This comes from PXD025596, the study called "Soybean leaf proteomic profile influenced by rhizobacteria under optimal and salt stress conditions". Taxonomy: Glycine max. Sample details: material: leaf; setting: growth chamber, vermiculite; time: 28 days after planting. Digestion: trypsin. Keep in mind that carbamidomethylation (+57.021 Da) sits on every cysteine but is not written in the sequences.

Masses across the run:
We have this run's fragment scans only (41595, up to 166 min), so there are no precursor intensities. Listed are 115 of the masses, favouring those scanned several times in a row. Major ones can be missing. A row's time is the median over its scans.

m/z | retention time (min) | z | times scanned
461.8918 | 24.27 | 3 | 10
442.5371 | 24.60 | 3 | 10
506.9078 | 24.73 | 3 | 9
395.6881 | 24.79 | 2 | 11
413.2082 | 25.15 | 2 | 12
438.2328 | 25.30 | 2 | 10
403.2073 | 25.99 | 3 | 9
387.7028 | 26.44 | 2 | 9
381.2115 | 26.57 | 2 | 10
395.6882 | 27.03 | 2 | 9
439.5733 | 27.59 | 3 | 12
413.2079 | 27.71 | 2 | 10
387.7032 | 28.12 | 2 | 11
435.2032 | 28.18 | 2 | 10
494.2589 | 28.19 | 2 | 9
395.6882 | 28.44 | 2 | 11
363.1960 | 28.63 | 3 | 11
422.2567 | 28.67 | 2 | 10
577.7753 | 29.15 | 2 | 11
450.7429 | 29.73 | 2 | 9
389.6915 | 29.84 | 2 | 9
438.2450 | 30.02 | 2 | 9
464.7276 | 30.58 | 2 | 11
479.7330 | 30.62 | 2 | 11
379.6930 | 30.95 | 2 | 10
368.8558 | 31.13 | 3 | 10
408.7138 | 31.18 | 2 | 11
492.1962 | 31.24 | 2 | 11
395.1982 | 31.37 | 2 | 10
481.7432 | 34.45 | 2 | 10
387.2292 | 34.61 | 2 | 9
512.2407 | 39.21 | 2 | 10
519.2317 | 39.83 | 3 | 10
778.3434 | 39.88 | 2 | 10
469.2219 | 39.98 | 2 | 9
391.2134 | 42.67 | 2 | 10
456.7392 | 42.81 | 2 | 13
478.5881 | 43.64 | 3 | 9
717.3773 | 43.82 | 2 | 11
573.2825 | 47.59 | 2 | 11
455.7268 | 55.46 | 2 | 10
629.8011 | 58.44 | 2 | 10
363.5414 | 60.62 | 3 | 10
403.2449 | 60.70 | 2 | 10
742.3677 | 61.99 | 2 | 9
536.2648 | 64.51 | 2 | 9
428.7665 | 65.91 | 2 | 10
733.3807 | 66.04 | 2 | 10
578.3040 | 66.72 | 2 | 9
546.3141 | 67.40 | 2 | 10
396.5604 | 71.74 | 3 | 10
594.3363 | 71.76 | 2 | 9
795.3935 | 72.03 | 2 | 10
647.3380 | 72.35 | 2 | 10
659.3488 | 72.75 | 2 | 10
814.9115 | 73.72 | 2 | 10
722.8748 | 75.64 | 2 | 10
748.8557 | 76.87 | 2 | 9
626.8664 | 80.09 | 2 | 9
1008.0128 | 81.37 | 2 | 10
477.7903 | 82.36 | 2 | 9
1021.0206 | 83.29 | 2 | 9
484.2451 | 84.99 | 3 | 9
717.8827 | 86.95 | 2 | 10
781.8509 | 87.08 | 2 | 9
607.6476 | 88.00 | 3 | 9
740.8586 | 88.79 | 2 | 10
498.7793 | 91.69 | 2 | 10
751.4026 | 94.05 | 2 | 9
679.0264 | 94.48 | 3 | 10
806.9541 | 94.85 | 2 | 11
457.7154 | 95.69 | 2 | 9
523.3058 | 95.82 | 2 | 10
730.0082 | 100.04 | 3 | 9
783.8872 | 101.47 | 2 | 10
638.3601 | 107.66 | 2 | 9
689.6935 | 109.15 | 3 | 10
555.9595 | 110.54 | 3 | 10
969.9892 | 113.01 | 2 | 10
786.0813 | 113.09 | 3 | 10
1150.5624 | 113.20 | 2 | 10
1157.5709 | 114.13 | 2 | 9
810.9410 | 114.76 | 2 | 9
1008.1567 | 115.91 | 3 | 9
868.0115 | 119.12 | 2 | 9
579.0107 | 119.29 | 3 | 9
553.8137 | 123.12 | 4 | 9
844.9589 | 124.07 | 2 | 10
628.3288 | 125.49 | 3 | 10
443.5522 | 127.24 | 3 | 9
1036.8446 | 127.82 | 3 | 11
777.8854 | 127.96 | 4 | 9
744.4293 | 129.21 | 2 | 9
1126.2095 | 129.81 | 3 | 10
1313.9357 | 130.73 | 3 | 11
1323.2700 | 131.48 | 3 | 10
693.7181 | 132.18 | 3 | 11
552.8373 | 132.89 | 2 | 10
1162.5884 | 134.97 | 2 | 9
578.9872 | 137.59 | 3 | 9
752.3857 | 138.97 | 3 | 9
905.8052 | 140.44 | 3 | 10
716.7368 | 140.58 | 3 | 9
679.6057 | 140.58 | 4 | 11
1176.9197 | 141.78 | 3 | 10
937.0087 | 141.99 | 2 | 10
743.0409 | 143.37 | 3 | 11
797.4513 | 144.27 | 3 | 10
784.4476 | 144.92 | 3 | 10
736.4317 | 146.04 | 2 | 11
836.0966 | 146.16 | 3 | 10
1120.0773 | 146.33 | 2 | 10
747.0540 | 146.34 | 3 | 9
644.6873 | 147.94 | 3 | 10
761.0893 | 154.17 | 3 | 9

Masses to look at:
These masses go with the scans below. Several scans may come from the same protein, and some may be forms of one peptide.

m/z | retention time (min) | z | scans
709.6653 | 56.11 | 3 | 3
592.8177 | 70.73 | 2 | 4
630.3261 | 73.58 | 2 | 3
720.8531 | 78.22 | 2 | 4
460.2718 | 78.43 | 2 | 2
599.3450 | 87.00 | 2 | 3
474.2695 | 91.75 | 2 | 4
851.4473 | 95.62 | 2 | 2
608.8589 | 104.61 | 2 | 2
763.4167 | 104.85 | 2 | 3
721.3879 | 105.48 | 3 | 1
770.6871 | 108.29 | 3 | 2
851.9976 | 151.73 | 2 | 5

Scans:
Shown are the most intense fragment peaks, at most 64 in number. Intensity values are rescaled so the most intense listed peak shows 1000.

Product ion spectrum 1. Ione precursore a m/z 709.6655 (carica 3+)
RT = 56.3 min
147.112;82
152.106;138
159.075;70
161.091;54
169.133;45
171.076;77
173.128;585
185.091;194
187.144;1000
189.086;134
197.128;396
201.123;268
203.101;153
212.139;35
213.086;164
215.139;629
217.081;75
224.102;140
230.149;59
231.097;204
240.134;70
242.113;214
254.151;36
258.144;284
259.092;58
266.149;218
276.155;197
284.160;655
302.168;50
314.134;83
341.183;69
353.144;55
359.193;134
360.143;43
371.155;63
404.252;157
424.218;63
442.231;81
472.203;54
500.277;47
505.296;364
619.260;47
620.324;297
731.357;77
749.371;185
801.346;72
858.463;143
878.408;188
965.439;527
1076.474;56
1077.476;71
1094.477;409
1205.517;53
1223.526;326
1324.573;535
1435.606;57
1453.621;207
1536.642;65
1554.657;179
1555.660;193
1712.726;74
Fragment matches: 147.112 y1 +K | 276.155 y2 +E | 404.252 y3 +K | 505.296 y4 +T | 620.324 y5 +D | 749.371 y6 +E | 878.408 y7 +E | 965.439 y8 +S | 1094.477 y9 +E | 1223.526 y10 +E | 1324.573 y11 +T | 1453.621 y12 +E | 1554.657 y13 +T | 1712.726 y15 +GT | 215.139 b2 +IT | 302.168 b3 +S | 258.144 y2-H2O | 731.357 y6-H2O | 1076.474 y9-H2O | 1205.517 y10-H2O | 1435.606 y12-H2O | 1536.642 y13-H2O | 197.128 b2-H2O | 284.160 b3-H2O | 187.144 a2 | 159.075 internal-GT | 161.091 internal-TS-CO | 171.076 internal-TS-H2O | 173.128 internal-SL-CO | 185.091 internal-TT-H2O | 189.086 internal-TS | 201.123 internal-SL | 203.101 internal-TT | 212.139 internal-TK-H2O | 213.086 internal-TE-H2O | 217.081 internal-ES | 230.149 internal-TK | 231.097 internal-TE | 259.092 internal-EE | 341.183 internal-TKE-H2O | 359.193 internal-TKE | 1077.476 y9-H2O M+1 | 1555.660 y13 M+1
Best candidate: ITSLGTTETEESEEDTKEK (almost certain)
Protein: Protein HHL1, chloroplastic (LOC100306628, C6T081)

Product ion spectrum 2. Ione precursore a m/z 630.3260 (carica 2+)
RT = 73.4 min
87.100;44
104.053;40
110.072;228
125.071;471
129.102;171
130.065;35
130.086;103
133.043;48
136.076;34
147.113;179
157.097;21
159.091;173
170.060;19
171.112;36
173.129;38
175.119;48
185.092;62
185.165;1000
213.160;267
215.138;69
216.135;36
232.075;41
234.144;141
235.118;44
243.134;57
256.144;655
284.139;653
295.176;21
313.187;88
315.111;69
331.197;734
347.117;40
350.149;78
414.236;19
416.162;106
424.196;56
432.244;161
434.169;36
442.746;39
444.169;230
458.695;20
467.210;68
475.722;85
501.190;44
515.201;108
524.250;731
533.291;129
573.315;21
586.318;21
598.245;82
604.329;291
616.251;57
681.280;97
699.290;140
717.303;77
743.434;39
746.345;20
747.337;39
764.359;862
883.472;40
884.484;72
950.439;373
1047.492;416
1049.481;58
Fragment matches: 147.113 y1 +K | 234.144 y2 +S | 331.197 y3 +P | 432.244 y4 +T | 533.291 y5 +T | 604.329 y6 +A | 764.359 y7 +C | 950.439 y8 +W | 475.722 y8²⁺ | 1047.492 y9 +P | 524.250 y9²⁺ | 213.160 b2 +IV | 129.102 y1-H2O | 130.086 y1-NH3 | 216.135 y2-H2O | 313.187 y3-H2O | 414.236 y4-H2O | 586.318 y6-H2O | 746.345 y7-H2O | 747.337 y7-NH3 | 467.210 y8-NH3²⁺ | 185.165 a2 | 157.097 internal-PS-CO | 185.092 internal-PS | 232.075 internal-CA | 256.144 internal-PW-CO | 284.139 internal-PW | 347.117 internal-WC | 434.169 internal-CATT | 444.169 internal-PWC | 616.251 internal-PWCAT | 717.303 internal-PWCATT | 133.043 imm C(cam) | 159.091 imm W
Best candidate: IVPWCATTPSK (almost certain)
Protein: Uncharacterized protein (LOC100799817, I1KYX0)

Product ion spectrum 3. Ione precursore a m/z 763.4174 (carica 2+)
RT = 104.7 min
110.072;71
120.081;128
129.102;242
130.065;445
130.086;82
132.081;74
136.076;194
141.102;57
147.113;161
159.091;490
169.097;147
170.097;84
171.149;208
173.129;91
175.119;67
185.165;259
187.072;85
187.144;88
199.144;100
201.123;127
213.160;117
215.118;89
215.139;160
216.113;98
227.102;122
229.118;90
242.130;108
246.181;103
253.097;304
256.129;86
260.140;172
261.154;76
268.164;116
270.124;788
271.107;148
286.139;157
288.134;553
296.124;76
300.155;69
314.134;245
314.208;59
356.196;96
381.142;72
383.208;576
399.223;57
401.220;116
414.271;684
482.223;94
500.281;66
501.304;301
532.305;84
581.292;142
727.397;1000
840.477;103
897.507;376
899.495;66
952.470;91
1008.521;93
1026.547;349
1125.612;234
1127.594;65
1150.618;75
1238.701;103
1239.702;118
Fragment matches: 147.113 y1 +K | 246.181 y2 +V | 414.271 y4 +PA | 501.304 y5 +S | 727.397 y7 +PE | 840.477 y8 +L | 897.507 y9 +G | 1026.547 y10 +E | 1125.612 y11 +V | 1238.701 y12 +I | 288.134 b2 +WT | 401.220 b3 +I | 129.102 y1-H2O | 130.086 y1-NH3 | 270.124 b2-H2O | 383.208 b3-H2O | 260.140 a2 | 141.102 internal-PA-CO | 169.097 internal-PA | 185.165 internal-IV-CO | 187.072 internal-EG | 187.144 internal-TI-CO | 201.123 internal-VE-CO | 213.160 internal-IV | 215.139 internal-TI | 227.102 internal-PE | 229.118 internal-VE | 256.129 internal-SPA | 268.164 internal-GLP | 286.139 internal-VEG | 296.124 internal-PES-H2O | 300.155 internal-EGL | 314.134 internal-PES | 314.208 internal-TIV | 399.223 internal-IVEG | 482.223 internal-PESPA | 581.292 internal-PESPAV | 159.091 imm W | 1239.702 y12 M+1
Best candidate: WTIVEGLPESPAVK (almost certain)
Protein: Uncharacterized protein (LOC100799817, I1KYX0)

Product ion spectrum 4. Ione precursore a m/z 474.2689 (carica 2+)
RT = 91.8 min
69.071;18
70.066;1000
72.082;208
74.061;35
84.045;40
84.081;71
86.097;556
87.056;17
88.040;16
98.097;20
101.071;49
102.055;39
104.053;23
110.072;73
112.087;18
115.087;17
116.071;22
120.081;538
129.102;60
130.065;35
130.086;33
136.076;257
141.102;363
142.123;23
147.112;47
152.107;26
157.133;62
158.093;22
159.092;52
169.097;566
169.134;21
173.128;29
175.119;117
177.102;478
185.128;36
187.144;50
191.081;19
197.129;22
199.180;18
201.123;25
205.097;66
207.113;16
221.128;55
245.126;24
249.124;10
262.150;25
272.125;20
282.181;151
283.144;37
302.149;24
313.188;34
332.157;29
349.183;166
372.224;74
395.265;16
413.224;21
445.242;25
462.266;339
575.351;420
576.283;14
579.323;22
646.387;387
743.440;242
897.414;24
Fragment matches: 175.119 y1 +R | 262.150 y2 +S | 349.183 y3 +S | 462.266 y4 +L | 575.351 y5 +I | 646.387 y6 +A | 743.440 y7 +P | 372.224 y7²⁺ | 205.097 b2 +GF | 302.149 b3 +P | 158.093 y1-NH3 | 245.126 y2-NH3 | 332.157 y3-NH3 | 445.242 y4-NH3 | 177.102 a2 | 141.102 internal-PA-CO | 157.133 internal-AI-CO | 169.097 internal-PA | 173.128 internal-LS-CO | 185.128 internal-AI | 201.123 internal-LS | 282.181 internal-PAI | 395.265 internal-PAIL | 70.066 imm P | 86.097 imm L/I | 112.087 imm R-NH3 | 120.081 imm F
Best candidate: GFPAILSSR (almost certain)
Protein: a variant or close relative of Uncharacterized protein (LOC100799817, I1KYX0)

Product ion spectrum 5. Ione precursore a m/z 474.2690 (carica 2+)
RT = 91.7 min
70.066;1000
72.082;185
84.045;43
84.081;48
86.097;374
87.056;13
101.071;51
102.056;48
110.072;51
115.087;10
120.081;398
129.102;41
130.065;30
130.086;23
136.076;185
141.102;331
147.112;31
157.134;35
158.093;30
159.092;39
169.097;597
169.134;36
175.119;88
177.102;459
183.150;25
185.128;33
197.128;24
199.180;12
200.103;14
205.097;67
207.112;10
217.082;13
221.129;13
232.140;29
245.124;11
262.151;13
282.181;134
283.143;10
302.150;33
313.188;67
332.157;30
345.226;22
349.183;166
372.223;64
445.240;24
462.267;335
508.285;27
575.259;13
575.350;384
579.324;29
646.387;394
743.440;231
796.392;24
Same precursor as scan 4 and at about the same time. Recurring here: that scan's y1, y2, y3, y4, y5, y6, y7 and y7²⁺.
Fragment matches: 175.119 y1 +R | 262.151 y2 +S | 349.183 y3 +S | 462.267 y4 +L | 575.350 y5 +I | 646.387 y6 +A | 743.440 y7 +P | 372.223 y7²⁺ | 205.097 b2 +GF | 302.150 b3 +P | 158.093 y1-NH3 | 245.124 y2-NH3 | 332.157 y3-NH3 | 445.240 y4-NH3 | 177.102 a2 | 141.102 internal-PA-CO | 169.097 internal-PA | 282.181 internal-PAI | 70.066 imm P | 86.097 imm L/I | 120.081 imm F
Best candidate: GFPAILSSR (almost certain)
Protein: a variant or close relative of Uncharacterized protein (LOC100799817, I1KYX0)
Another precursor seems to contribute: IAQIPVSEAYLGR [z=3] - 185.128 b2 | 232.140 y2 | 313.188 b3 | 345.226 y3 | 508.285 y4 | 579.324 y5

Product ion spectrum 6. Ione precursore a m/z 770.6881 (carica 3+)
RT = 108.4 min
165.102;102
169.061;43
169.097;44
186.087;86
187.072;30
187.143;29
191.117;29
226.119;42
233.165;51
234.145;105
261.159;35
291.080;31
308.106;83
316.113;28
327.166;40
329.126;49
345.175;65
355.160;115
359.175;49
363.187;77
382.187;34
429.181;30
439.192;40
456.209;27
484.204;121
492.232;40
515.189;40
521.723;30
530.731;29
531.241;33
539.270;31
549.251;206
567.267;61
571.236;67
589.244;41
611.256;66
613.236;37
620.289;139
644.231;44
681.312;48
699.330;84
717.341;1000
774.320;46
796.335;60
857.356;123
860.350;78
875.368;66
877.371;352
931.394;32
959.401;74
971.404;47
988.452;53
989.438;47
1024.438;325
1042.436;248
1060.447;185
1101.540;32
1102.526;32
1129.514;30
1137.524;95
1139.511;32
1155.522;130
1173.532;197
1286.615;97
Fragment matches: 234.145 y2 +SK | 363.187 y3 +E | 492.232 y4 +E | 549.251 y5 +G | 620.289 y6 +A | 717.341 y7 +P | 359.175 y7²⁺ | 877.371 y8 +C | 439.192 y8²⁺ | 1024.438 y9 +F | 1137.524 y10 +L | 186.087 b2 +AN | 567.267 b5 +PFH | 681.312 b6 +N | 796.335 b7 +D | 959.401 b8 +Y | 1060.447 b9 +T | 530.731 b9²⁺ | 1173.532 b10 +L | 1286.615 b11 +L | 345.175 y3-H2O | 531.241 y5-H2O | 699.330 y7-H2O | 860.350 y8-NH3 | 169.061 b2-NH3 | 1042.436 b9-H2O | 521.723 b9-H2O²⁺ | 1155.522 b10-H2O | 539.270 a5 | 169.097 internal-PA | 187.072 internal-GE | 226.119 internal-PAG | 233.165 internal-LF-CO | 261.159 internal-LF | 308.106 internal-FC | 316.113 internal-GEE | 329.126 internal-CPA | 355.160 internal-PAGE | 382.187 internal-PFH | 484.204 internal-PAGEE | 571.236 internal-PAGEES | 611.256 internal-PFHND | 774.320 internal-PFHNDY
Best candidate: ANPFHNDYTLLFCPAGEESK (almost certain)
Protein: Uncharacterized protein (LOC100799817, I1KYX0)

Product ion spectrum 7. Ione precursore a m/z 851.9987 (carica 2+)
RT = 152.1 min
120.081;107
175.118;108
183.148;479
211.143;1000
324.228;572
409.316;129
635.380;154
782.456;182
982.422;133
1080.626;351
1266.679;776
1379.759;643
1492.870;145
Fragment matches: 175.118 y1 +R | 635.380 y5 | 782.456 y6 +F | 1080.626 y9 +GQL | 1266.679 y11 +GE | 1379.759 y12 +I | 1492.870 y13 +I | 211.143 b2 +IP | 324.228 b3 +I | 183.148 a2 | 120.081 imm F
Best candidate: IPIIGEGQLFSILFR (almost certain)
Protein: Uncharacterized protein (LOC100799817, I1KYX0)

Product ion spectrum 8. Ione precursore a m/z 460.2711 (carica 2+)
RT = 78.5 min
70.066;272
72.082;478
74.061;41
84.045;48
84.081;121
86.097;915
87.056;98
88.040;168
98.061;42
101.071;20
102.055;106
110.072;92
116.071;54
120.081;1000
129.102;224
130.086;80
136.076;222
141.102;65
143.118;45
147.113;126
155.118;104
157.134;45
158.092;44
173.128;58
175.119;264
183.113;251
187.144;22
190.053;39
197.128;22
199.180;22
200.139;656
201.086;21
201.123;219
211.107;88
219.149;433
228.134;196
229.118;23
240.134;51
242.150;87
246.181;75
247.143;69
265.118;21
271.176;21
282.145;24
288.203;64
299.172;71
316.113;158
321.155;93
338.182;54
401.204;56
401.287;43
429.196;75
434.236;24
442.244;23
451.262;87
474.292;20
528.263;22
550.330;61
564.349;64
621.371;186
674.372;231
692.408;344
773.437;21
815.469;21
Fragment matches: 175.119 y1 +R | 338.182 y2 +Y | 451.262 y3 +I | 550.330 y4 +V | 621.371 y5 +A | 692.408 y6 +A | 228.134 b2 +NL | 299.172 b3 +A | 158.092 y1-NH3 | 321.155 y2-NH3 | 434.236 y3-NH3 | 211.107 b2-NH3 | 282.145 b3-NH3 | 564.349 b6-H2O | 87.056 a1 | 200.139 a2 | 271.176 a3 | 242.150 internal-AAV | 72.082 imm V | 86.097 imm L/I | 136.076 imm Y
Best candidate: NLAAVIYR (almost certain)
Protein: Protein HHL1, chloroplastic (LOC100306628, C6T081)

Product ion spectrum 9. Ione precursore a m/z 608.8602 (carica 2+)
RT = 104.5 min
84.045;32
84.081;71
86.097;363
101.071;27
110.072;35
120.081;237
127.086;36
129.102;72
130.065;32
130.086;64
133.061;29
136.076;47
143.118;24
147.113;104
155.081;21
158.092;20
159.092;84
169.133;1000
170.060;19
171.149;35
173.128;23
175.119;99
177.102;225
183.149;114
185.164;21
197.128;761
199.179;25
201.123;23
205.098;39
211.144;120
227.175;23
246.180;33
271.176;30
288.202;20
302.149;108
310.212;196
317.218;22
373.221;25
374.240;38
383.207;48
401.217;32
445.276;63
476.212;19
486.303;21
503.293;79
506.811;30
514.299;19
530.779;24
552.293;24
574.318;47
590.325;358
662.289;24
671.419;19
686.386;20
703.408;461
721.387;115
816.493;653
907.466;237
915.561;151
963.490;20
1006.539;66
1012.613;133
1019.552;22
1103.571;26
Fragment matches: 175.119 y1 +R | 288.202 y2 +L | 503.293 y4 +SQ | 590.325 y5 +S | 703.408 y6 +L | 816.493 y7 +I | 915.561 y8 +V | 1012.613 y9 +P | 506.811 y9²⁺ | 205.098 b2 +GF | 302.149 b3 +P | 401.217 b4 +V | 514.299 b5 +I | 158.092 y1-NH3 | 271.176 y2-NH3 | 686.386 y6-NH3 | 383.207 b4-H2O | 177.102 a2 | 373.221 a4 | 486.303 a5 | 169.133 internal-PV-CO | 173.128 internal-LS-CO | 197.128 internal-PV | 199.179 internal-IL-CO | 201.123 internal-LS | 227.175 internal-IL | 84.045 imm Q-NH3 | 86.097 imm L/I | 101.071 imm Q | 120.081 imm F
Best candidate: GFPVILSSQLR (highly likely)
Protein: Uncharacterized protein (LOC100799817, I1KYX0)
Another precursor seems to contribute: IPVWFEAGAVK [z=2] - 147.113 y1 | 211.144 b2 | 246.180 y2 | 310.212 b3 | 317.218 y3 | 374.240 y4 | 445.276 y5 | 574.318 y6 | 721.387 y7 | 907.466 y8 | 1006.539 y9

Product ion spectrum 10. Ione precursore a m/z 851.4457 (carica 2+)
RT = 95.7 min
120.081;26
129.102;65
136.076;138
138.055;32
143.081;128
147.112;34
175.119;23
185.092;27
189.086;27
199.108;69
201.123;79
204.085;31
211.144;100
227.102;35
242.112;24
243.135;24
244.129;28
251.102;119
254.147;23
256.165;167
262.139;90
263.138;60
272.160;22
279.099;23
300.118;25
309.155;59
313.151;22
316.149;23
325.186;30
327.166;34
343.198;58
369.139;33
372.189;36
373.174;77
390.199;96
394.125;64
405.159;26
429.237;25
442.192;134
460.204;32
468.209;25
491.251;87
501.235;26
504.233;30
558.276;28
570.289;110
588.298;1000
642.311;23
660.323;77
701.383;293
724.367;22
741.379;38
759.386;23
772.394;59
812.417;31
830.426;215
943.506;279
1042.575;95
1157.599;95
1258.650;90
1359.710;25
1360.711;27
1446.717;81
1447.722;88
Fragment matches: 147.112 y1 +K | 262.139 y2 +D | 390.199 y3 +Q | 491.251 y4 +T | 588.298 y5 +P | 701.383 y6 +L | 830.426 y7 +E | 943.506 y8 +I | 1042.575 y9 +V | 1157.599 y10 +D | 1258.650 y11 +T | 1359.710 y12 +T | 1446.717 y13 +S | 143.081 b2 +AA | 256.165 b3 +L | 343.198 b4 +S | 660.323 b7 +TTD | 759.386 b8 +V | 129.102 y1-H2O | 244.129 y2-H2O | 372.189 y3-H2O | 373.174 y3-NH3 | 570.289 y5-H2O | 812.417 y7-H2O | 325.186 b4-H2O | 642.311 b7-H2O | 741.379 b8-H2O | 189.086 internal-ST | 199.108 internal-PT | 201.123 internal-LS | 211.144 internal-LP | 243.135 internal-IE | 254.147 internal-ALS-H2O | 272.160 internal-ALS | 309.155 internal-PTQ-H2O | 316.149 internal-TDV | 327.166 internal-PTQ | 405.159 internal-STTD | 429.237 internal-TDVI | 442.192 internal-PTQD | 1360.711 y12 M+1 | 1447.722 y13 M+1
Best candidate: AALSTTDVIELPTQDK (almost certain)
Protein: Protein HHL1, chloroplastic (LOC100306628, C6T081)

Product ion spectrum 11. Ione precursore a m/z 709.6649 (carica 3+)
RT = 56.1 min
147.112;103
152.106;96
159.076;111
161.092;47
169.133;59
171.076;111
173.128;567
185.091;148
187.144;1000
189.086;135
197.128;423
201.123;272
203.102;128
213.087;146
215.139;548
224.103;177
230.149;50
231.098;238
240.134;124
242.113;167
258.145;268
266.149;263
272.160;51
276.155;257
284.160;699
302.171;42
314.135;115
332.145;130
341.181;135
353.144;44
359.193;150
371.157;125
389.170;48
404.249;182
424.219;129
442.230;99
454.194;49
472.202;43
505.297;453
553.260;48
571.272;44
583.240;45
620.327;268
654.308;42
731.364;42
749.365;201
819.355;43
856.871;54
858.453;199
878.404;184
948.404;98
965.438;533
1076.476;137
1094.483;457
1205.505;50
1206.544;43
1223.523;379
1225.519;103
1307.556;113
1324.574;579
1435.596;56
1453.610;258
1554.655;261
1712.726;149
Same precursor as scan 1 and at about the same time. The peaks in common include scan 1's y7, y8, y9, y10, y11, y12, y13 and y15.
Fragment matches: 147.112 y1 +K | 276.155 y2 +E | 404.249 y3 +K | 505.297 y4 +T | 620.327 y5 +D | 749.365 y6 +E | 878.404 y7 +E | 965.438 y8 +S | 1094.483 y9 +E | 1223.523 y10 +E | 1324.574 y11 +T | 1453.610 y12 +E | 1554.655 y13 +T | 1712.726 y15 +GT | 856.871 y15²⁺ | 215.139 b2 +IT | 302.171 b3 +S | 258.145 y2-H2O | 731.364 y6-H2O | 948.404 y8-NH3 | 1076.476 y9-H2O | 1205.505 y10-H2O | 1307.556 y11-NH3 | 1435.596 y12-H2O | 819.355 y14-H2O²⁺ | 197.128 b2-H2O | 284.160 b3-H2O | 187.144 a2 | 159.076 internal-GT | 161.092 internal-TS-CO | 171.076 internal-TS-H2O | 173.128 internal-SL-CO | 185.091 internal-TT-H2O | 189.086 internal-TS | 201.123 internal-SL | 203.102 internal-TT | 213.087 internal-TE-H2O | 230.149 internal-TK | 231.098 internal-TE | 272.160 internal-LGT | 314.135 internal-TTE-H2O | 332.145 internal-TTE | 341.181 internal-TKE-H2O | 359.193 internal-TKE
Best candidate: ITSLGTTETEESEEDTKEK (almost certain)
Protein: Protein HHL1, chloroplastic (LOC100306628, C6T081)

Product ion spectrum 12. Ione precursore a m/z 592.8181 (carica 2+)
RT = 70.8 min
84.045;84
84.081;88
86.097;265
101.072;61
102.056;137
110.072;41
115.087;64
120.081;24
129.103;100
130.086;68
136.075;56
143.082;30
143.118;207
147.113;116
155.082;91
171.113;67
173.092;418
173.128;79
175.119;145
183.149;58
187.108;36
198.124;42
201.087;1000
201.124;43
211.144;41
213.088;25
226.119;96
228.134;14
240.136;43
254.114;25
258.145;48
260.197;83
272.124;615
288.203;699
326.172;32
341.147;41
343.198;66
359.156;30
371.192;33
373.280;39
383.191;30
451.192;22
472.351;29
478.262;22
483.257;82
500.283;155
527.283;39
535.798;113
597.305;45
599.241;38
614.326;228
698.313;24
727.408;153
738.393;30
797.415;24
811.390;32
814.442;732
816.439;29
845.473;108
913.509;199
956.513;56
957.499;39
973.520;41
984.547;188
Fragment matches: 175.119 y1 +R | 288.203 y2 +I | 500.283 y4 +PD | 614.326 y5 +N | 727.408 y6 +I | 814.442 y7 +S | 913.509 y8 +V | 984.547 y9 +A | 201.087 b2 +AE | 272.124 b3 +A | 371.192 b4 +V | 483.257 y4-NH3 | 597.305 y5-NH3 | 797.415 y7-NH3 | 254.114 b3-H2O | 173.092 a2 | 343.198 a4 | 143.118 internal-AV-CO | 171.113 internal-AV | 173.128 internal-SI-CO | 187.108 internal-VS | 201.124 internal-SI | 213.088 internal-PD | 228.134 internal-IN | 240.136 internal-AVS-H2O | 258.145 internal-AVS | 326.172 internal-PDI | 84.045 imm E-H2O | 86.097 imm L/I | 102.056 imm E
Best candidate: AEAVSINPDIR (almost certain)
Protein: Iron-binding zinc finger CDGSH type domain-containing protein (LOC100306446, C6SZF4)

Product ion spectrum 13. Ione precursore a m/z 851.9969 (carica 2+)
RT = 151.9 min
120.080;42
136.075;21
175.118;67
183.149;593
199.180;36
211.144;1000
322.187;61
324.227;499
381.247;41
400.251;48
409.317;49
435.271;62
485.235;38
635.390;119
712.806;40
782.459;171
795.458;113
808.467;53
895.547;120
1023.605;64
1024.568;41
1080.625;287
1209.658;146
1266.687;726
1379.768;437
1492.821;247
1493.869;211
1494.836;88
Same precursor as scan 7 and at about the same time. Recurring here: scan 7's b2, b3, y1, y5, y6, y9, y11 and y12.
Fragment matches: 175.118 y1 +R | 322.187 y2 +F | 435.271 y3 +L | 635.390 y5 +SI | 782.459 y6 +F | 895.547 y7 +L | 1023.605 y8 +Q | 1080.625 y9 +G | 1209.658 y10 +E | 1266.687 y11 +G | 1379.768 y12 +I | 795.458 y14²⁺ +PI | 211.144 b2 +IP | 324.227 b3 +I | 808.467 b8 | 183.149 a2 | 381.247 internal-PIIG | 120.080 imm F
Best candidate: IPIIGEGQLFSILFR (almost certain)
Protein: Uncharacterized protein (LOC100799817, I1KYX0)

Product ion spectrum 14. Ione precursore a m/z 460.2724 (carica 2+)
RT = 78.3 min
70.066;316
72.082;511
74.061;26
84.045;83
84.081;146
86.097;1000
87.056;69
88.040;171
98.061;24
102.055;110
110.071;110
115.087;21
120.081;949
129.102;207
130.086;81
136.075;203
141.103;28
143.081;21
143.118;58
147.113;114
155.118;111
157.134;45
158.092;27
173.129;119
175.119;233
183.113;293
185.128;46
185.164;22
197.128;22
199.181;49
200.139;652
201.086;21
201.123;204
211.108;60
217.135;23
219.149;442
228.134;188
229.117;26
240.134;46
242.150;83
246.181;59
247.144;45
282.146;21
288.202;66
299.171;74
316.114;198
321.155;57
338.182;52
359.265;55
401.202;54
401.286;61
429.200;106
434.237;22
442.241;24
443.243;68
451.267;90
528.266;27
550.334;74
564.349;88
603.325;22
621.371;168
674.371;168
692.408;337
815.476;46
Same precursor as scan 8 and at about the same time. Recurring here: scan 8's b2, b3, y1, y2, y3, y4, y5 and y6.
Fragment matches: 175.119 y1 +R | 338.182 y2 +Y | 451.267 y3 +I | 550.334 y4 +V | 621.371 y5 +A | 692.408 y6 +A | 228.134 b2 +NL | 299.171 b3 +A | 158.092 y1-NH3 | 321.155 y2-NH3 | 434.237 y3-NH3 | 211.108 b2-NH3 | 282.146 b3-NH3 | 564.349 b6-H2O | 87.056 a1 | 200.139 a2 | 115.087 internal-AA-CO | 143.081 internal-AA | 157.134 internal-LA-CO | 185.128 internal-LA | 242.150 internal-AAV | 72.082 imm V | 86.097 imm L/I | 136.075 imm Y
Best candidate: NLAAVIYR (almost certain)
Protein: Protein HHL1, chloroplastic (LOC100306628, C6T081)

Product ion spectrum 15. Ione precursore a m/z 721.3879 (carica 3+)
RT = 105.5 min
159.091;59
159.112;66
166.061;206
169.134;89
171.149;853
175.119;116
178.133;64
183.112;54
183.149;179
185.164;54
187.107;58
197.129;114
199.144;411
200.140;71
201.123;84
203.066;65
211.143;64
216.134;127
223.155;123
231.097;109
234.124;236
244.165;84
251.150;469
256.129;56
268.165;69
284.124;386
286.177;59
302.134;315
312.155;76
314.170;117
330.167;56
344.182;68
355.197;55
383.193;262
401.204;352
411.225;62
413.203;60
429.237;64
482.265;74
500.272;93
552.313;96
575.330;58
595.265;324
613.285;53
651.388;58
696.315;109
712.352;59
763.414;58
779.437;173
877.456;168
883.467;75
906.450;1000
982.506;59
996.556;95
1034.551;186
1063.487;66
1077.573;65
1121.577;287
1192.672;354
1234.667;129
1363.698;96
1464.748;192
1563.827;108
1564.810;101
Fragment matches: 175.119 y1 +R | 595.265 y4 +PYC | 696.315 y5 +T | 906.450 y7 +PL | 1034.551 y8 +K | 1121.577 y9 +S | 1234.667 y10 +L | 1363.698 y11 +E | 1464.748 y12 +T | 1563.827 y13 +V | 982.506 y17²⁺ | 199.144 b2 +VV | 314.170 b3 +D | 401.204 b4 +S | 500.272 b5 +V | 383.193 b4-H2O | 482.265 b5-H2O | 171.149 a2 | 286.177 a3 | 159.112 internal-SV-CO | 183.112 internal-VT-H2O | 183.149 internal-PL-CO | 187.107 internal-SV | 201.123 internal-VT | 203.066 internal-DS | 211.143 internal-PL | 216.134 internal-SK | 231.097 internal-TE | 284.124 internal-VDS-H2O | 302.134 internal-VDS | 312.155 internal-VTE-H2O | 330.167 internal-VTE | 344.182 internal-TEL | 429.237 internal-VVTE
Best candidate: VVDSVVVTELSKPLTPYCR (almost certain)
Protein: Iron-binding zinc finger CDGSH type domain-containing protein (LOC100306446, C6SZF4)

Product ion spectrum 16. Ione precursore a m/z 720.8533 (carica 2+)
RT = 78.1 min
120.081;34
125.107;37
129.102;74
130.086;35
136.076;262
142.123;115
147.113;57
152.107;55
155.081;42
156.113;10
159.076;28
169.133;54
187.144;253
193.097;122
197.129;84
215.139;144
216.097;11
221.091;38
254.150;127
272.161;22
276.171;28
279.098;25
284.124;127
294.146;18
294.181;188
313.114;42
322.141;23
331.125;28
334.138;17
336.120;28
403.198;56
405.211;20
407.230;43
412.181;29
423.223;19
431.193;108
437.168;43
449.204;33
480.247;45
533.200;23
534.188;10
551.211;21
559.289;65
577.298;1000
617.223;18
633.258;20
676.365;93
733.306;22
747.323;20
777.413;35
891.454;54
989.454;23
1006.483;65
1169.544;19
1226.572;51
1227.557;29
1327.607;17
Fragment matches: 147.113 y1 +K | 294.181 y2 +F | 423.223 y3 +E | 480.247 y4 +G | 577.298 y5 +P | 676.365 y6 +V | 777.413 y7 +T | 891.454 y8 +N | 1006.483 y9 +D | 1169.544 y10 +Y | 1226.572 y11 +G | 1327.607 y12 +T | 215.139 b2 +LT | 272.161 b3 +G | 129.102 y1-H2O | 130.086 y1-NH3 | 276.171 y2-H2O | 405.211 y3-H2O | 559.289 y5-H2O | 989.454 y9-NH3 | 197.129 b2-H2O | 254.150 b3-H2O | 747.323 b7-H2O | 187.144 a2 | 155.081 internal-PG | 159.076 internal-TG | 193.097 internal-GY-CO | 216.097 internal-NT | 221.091 internal-GY | 279.098 internal-YD | 284.124 internal-PGE | 313.114 internal-DNT-H2O | 322.141 internal-TGY | 331.125 internal-DNT | 334.138 internal-GEF | 336.120 internal-GYD | 431.193 internal-PGEF | 437.168 internal-TGYD | 120.081 imm F | 136.076 imm Y
Best candidate: LTGYDNTVPGEFK (almost certain)
Protein: Uncharacterized protein (LOC100799817, I1KYX0)

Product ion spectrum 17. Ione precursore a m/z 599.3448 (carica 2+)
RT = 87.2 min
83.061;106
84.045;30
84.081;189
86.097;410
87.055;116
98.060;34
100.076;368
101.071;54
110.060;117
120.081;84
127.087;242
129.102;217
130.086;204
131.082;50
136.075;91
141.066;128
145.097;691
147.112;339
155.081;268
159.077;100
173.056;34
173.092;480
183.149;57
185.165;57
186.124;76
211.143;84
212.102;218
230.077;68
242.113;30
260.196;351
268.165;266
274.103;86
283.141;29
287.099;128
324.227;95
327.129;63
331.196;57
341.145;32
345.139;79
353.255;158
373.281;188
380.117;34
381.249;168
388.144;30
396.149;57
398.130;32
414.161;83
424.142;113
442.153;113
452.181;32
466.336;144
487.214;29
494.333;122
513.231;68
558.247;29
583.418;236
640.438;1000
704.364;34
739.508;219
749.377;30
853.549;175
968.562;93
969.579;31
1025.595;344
Fragment matches: 147.112 y1 +K | 260.196 y2 +L | 373.281 y3 +L | 583.418 y5 +PL | 640.438 y6 +G | 739.508 y7 +V | 853.549 y8 +N | 1025.595 y10 +GD | 173.092 b2 +AT | 345.139 b4 +GD | 558.247 b6 +NV | 129.102 y1-H2O | 130.086 y1-NH3 | 155.081 b2-H2O | 212.102 b3-H2O | 327.129 b4-H2O | 442.153 b5-NH3 | 145.097 a2 | 131.082 internal-TG-CO | 141.066 internal-TG-H2O | 159.077 internal-TG | 173.056 internal-GD | 183.149 internal-PL-CO | 211.143 internal-PL | 230.077 internal-DN | 268.165 internal-GPL | 274.103 internal-TGD | 287.099 internal-GDN | 324.227 internal-PLL | 381.249 internal-GPLL | 388.144 internal-TGDN | 84.081 imm K-NH3 | 86.097 imm L/I | 87.055 imm N
Best candidate: ATGDNVGPLLLK (almost certain)
Protein: Iron-binding zinc finger CDGSH type domain-containing protein (LOC100306446, C6SZF4)

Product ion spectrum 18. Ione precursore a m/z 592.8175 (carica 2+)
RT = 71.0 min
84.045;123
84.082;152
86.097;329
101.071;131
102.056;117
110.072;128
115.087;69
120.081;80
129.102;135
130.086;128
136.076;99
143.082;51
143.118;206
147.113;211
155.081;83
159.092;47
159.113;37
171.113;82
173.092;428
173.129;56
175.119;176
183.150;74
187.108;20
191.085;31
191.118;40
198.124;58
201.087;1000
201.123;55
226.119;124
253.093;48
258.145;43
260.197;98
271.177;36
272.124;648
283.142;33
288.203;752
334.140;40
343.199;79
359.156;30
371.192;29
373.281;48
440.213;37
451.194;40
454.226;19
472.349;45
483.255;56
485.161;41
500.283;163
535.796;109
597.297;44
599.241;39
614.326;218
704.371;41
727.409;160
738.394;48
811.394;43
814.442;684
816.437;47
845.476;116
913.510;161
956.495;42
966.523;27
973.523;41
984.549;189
The same precursor as scan 12 and at about the same time. The peaks in common include that scan's y1, y2, y4, y5, y6, y7, y8 and y9.
Fragment matches: 175.119 y1 +R | 288.203 y2 +I | 500.283 y4 +PD | 614.326 y5 +N | 727.409 y6 +I | 814.442 y7 +S | 913.510 y8 +V | 984.549 y9 +A | 201.087 b2 +AE | 272.124 b3 +A | 371.192 b4 +V | 271.177 y2-NH3 | 483.255 y4-NH3 | 597.297 y5-NH3 | 440.213 b5-H2O | 173.092 a2 | 343.199 a4 | 143.118 internal-AV-CO | 159.113 internal-VS-CO | 171.113 internal-AV | 173.129 internal-SI-CO | 187.108 internal-VS | 201.123 internal-SI | 258.145 internal-AVS | 84.045 imm E-H2O | 86.097 imm L/I | 102.056 imm E
Best candidate: AEAVSINPDIR (almost certain)
Protein: Iron-binding zinc finger CDGSH type domain-containing protein (LOC100306446, C6SZF4)

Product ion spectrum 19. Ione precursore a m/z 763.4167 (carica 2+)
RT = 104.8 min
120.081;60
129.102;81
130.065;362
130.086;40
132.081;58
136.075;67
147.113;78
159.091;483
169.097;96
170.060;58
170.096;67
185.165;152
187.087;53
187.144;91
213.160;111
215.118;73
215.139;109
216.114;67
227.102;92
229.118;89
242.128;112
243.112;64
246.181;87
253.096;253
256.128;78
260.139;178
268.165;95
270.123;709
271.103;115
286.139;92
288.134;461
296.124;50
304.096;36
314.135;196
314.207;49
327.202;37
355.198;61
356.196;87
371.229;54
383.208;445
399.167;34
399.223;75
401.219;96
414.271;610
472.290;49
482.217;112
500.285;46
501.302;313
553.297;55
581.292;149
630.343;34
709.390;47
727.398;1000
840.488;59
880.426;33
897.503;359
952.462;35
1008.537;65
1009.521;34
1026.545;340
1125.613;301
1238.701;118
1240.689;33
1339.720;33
The same precursor as scan 3 and at about the same time. The peaks in common include scan 3's y4, y5, y7, y8, y9, y10, y11 and y12.
Fragment matches: 147.113 y1 +K | 246.181 y2 +V | 414.271 y4 +PA | 501.302 y5 +S | 630.343 y6 +E | 727.398 y7 +P | 840.488 y8 +L | 897.503 y9 +G | 1026.545 y10 +E | 1125.613 y11 +V | 1238.701 y12 +I | 288.134 b2 +WT | 401.219 b3 +I | 500.285 b4 +V | 129.102 y1-H2O | 130.086 y1-NH3 | 709.390 y7-H2O | 355.198 y7-H2O²⁺ | 1008.537 y10-H2O | 1009.521 y10-NH3 | 270.123 b2-H2O | 383.208 b3-H2O | 260.139 a2 | 472.290 a4 | 169.097 internal-PA | 185.165 internal-IV-CO | 187.144 internal-TI-CO | 213.160 internal-IV | 215.139 internal-TI | 227.102 internal-PE | 229.118 internal-VE | 256.128 internal-SPA | 268.165 internal-GLP | 286.139 internal-VEG | 296.124 internal-PES-H2O | 314.135 internal-PES | 314.207 internal-TIV | 399.223 internal-IVEG | 581.292 internal-PESPAV | 159.091 imm W
Best candidate: WTIVEGLPESPAVK (almost certain)
Protein: Uncharacterized protein (LOC100799817, I1KYX0)

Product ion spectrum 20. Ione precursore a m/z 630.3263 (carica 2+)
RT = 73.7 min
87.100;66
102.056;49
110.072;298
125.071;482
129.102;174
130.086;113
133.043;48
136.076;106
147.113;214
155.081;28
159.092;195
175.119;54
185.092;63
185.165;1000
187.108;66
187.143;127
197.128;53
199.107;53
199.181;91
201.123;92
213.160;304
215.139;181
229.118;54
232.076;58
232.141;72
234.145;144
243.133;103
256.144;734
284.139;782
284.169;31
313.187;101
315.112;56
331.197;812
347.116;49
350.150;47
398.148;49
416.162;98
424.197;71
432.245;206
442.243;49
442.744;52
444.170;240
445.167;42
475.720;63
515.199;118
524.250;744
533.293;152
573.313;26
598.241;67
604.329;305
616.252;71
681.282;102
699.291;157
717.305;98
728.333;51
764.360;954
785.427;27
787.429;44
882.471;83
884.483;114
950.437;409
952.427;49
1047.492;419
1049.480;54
Same precursor as scan 2 and at about the same time. Shared peaks include scan 2's y4, y5, y6, y7, y8, y8²⁺, y9 and y9²⁺.
Fragment matches: 147.113 y1 +K | 234.145 y2 +S | 331.197 y3 +P | 432.245 y4 +T | 533.293 y5 +T | 604.329 y6 +A | 764.360 y7 +C | 950.437 y8 +W | 475.720 y8²⁺ | 1047.492 y9 +P | 524.250 y9²⁺ | 213.160 b2 +IV | 129.102 y1-H2O | 130.086 y1-NH3 | 313.187 y3-H2O | 185.165 a2 | 185.092 internal-PS | 197.128 internal-VP | 199.107 internal-TP | 232.076 internal-CA | 256.144 internal-PW-CO | 284.139 internal-PW | 347.116 internal-WC | 444.170 internal-PWC | 616.252 internal-PWCAT | 717.305 internal-PWCATT | 133.043 imm C(cam) | 159.092 imm W
Best candidate: IVPWCATTPSK (almost certain)
Protein: Uncharacterized protein (LOC100799817, I1KYX0)

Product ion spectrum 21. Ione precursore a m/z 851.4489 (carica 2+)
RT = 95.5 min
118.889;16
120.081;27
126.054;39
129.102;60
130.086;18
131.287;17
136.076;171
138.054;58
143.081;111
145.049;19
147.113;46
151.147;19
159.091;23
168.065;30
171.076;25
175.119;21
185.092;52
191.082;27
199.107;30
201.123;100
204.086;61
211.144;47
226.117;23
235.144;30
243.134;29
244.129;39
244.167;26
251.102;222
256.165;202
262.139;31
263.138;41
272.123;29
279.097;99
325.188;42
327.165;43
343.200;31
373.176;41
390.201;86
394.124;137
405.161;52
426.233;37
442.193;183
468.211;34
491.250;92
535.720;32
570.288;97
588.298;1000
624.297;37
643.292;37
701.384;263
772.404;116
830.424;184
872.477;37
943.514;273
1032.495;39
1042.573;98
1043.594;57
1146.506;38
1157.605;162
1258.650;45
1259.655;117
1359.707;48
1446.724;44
The same precursor as scan 10 and at about the same time. Shared peaks include that scan's y6, y7, y8, y9, y10, y11, y12 and y13.
Fragment matches: 147.113 y1 +K | 262.139 y2 +D | 390.201 y3 +Q | 491.250 y4 +T | 588.298 y5 +P | 701.384 y6 +L | 830.424 y7 +E | 943.514 y8 +I | 1042.573 y9 +V | 1157.605 y10 +D | 1258.650 y11 +T | 1359.707 y12 +T | 1446.724 y13 +S | 143.081 b2 +AA | 256.165 b3 +L | 343.200 b4 +S | 872.477 b9 | 129.102 y1-H2O | 130.086 y1-NH3 | 244.129 y2-H2O | 373.176 y3-NH3 | 570.288 y5-H2O | 325.188 b4-H2O | 426.233 b5-H2O | 199.107 internal-PT | 201.123 internal-LS | 211.144 internal-LP | 243.134 internal-IE | 327.165 internal-PTQ | 405.161 internal-STTD | 442.193 internal-PTQD
Best candidate: AALSTTDVIELPTQDK (almost certain)
Protein: Protein HHL1, chloroplastic (LOC100306628, C6T081)

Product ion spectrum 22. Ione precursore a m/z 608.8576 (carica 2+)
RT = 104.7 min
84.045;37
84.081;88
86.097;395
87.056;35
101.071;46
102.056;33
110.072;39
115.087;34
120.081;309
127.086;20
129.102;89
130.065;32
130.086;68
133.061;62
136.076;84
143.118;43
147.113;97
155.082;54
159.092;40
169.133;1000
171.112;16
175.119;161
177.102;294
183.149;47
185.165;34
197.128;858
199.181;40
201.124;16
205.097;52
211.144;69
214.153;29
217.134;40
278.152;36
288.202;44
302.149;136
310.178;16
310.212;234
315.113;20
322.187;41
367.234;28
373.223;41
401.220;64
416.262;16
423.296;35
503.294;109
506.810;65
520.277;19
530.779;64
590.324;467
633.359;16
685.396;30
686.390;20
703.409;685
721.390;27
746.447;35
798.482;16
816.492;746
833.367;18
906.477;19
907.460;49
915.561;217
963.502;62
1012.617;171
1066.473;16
Same precursor as scan 9 and at about the same time. Recurring here: that scan's y2, y4, y5, y6, y7, y8, y9 and y9²⁺.
Fragment matches: 175.119 y1 +R | 288.202 y2 +L | 416.262 y3 +Q | 503.294 y4 +S | 590.324 y5 +S | 703.409 y6 +L | 816.492 y7 +I | 915.561 y8 +V | 1012.617 y9 +P | 506.810 y9²⁺ | 205.097 b2 +GF | 302.149 b3 +P | 401.220 b4 +V | 685.396 y6-H2O | 798.482 y7-H2O | 177.102 a2 | 373.223 a4 | 169.133 internal-PV-CO | 197.128 internal-PV | 201.124 internal-LS | 310.212 internal-PVI | 423.296 internal-PVIL | 84.045 imm Q-NH3 | 86.097 imm L/I | 101.071 imm Q | 120.081 imm F
Best candidate: GFPVILSSQLR (almost certain)
Protein: Uncharacterized protein (LOC100799817, I1KYX0)
Another precursor seems to contribute: TGPGCLIELMK [z=2] - 147.113 y1 | 278.152 y2 | 520.277 y4 | 633.359 y5 | 746.447 y6 | 906.477 y7 | 963.502 y8

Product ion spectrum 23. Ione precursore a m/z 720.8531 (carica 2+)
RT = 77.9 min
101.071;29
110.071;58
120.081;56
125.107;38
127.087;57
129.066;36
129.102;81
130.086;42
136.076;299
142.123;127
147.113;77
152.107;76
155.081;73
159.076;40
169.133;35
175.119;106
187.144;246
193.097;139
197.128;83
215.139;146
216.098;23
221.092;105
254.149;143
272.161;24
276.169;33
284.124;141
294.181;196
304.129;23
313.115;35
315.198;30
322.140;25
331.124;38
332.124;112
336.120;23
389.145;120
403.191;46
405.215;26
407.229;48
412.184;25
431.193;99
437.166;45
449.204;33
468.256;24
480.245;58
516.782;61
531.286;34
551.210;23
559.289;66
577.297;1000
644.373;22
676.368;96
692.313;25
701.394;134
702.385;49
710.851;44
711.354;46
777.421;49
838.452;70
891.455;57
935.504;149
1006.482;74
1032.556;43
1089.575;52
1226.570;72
Same precursor as scan 16 and at about the same time. Recurring here: that scan's y2, y4, y5, y6, y7, y8, y9 and y11.
Fragment matches: 147.113 y1 +K | 294.181 y2 +F | 480.245 y4 +GE | 577.297 y5 +P | 676.368 y6 +V | 777.421 y7 +T | 891.455 y8 +N | 1006.482 y9 +D | 1226.570 y11 +GY | 215.139 b2 +LT | 272.161 b3 +G | 129.102 y1-H2O | 130.086 y1-NH3 | 276.169 y2-H2O | 405.215 y3-H2O | 559.289 y5-H2O | 197.128 b2-H2O | 254.149 b3-H2O | 187.144 a2 | 127.087 internal-PG-CO | 155.081 internal-PG | 159.076 internal-TG | 193.097 internal-GY-CO | 216.098 internal-NT | 221.092 internal-GY | 284.124 internal-PGE | 304.129 internal-TGY-H2O | 313.115 internal-DNT-H2O | 322.140 internal-TGY | 331.124 internal-DNT | 336.120 internal-GYD | 431.193 internal-PGEF | 437.166 internal-TGYD | 120.081 imm F | 136.076 imm Y
Best candidate: LTGYDNTVPGEFK (almost certain)
Protein: Uncharacterized protein (LOC100799817, I1KYX0)

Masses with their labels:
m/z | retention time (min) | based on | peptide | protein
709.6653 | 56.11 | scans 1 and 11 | ITSLGTTETEESEEDTKEK | Protein HHL1, chloroplastic (C6T081)
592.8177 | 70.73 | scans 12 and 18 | AEAVSINPDIR | Iron-binding zinc finger CDGSH type domain-containing protein (C6SZF4)
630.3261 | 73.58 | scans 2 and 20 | IVPWCATTPSK | Uncharacterized protein (I1KYX0)
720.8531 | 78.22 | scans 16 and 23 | LTGYDNTVPGEFK | Uncharacterized protein (I1KYX0)
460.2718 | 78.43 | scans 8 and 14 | NLAAVIYR | Protein HHL1, chloroplastic (C6T081)
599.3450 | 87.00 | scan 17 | ATGDNVGPLLLK | Iron-binding zinc finger CDGSH type domain-containing protein (C6SZF4)
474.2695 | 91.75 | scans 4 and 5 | GFPAILSSR | a variant or close relative of Uncharacterized protein (I1KYX0)
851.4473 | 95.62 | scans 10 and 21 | AALSTTDVIELPTQDK | Protein HHL1, chloroplastic (C6T081)
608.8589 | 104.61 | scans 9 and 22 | GFPVILSSQLR | Uncharacterized protein (I1KYX0)
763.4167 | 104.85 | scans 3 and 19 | WTIVEGLPESPAVK | Uncharacterized protein (I1KYX0)
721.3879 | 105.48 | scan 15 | VVDSVVVTELSKPLTPYCR | Iron-binding zinc finger CDGSH type domain-containing protein (C6SZF4)
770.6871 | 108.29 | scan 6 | ANPFHNDYTLLFCPAGEESK | Uncharacterized protein (I1KYX0)
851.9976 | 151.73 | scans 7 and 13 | IPIIGEGQLFSILFR | Uncharacterized protein (I1KYX0)

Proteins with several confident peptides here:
- Scans 1, 8, 10, 11, 14 and 21: 3 peptides of Protein HHL1, chloroplastic (LOC100306628, C6T081). These scans cover residues 136-143, 179-194 and 216-234 of its 239 residues.
- Scans 2, 3, 4, 5, 6, 7, 9, 13, 16, 19, 20, 22 and 23: 7 peptides of Uncharacterized protein (LOC100799817, I1KYX0) or of its close relatives.
- Scans 12, 15, 17 and 18: 3 peptides of Iron-binding zinc finger CDGSH type domain-containing protein (LOC100306446, C6SZF4). These scans cover residues 47-57, 63-81 and 101-112 of its 113 residues.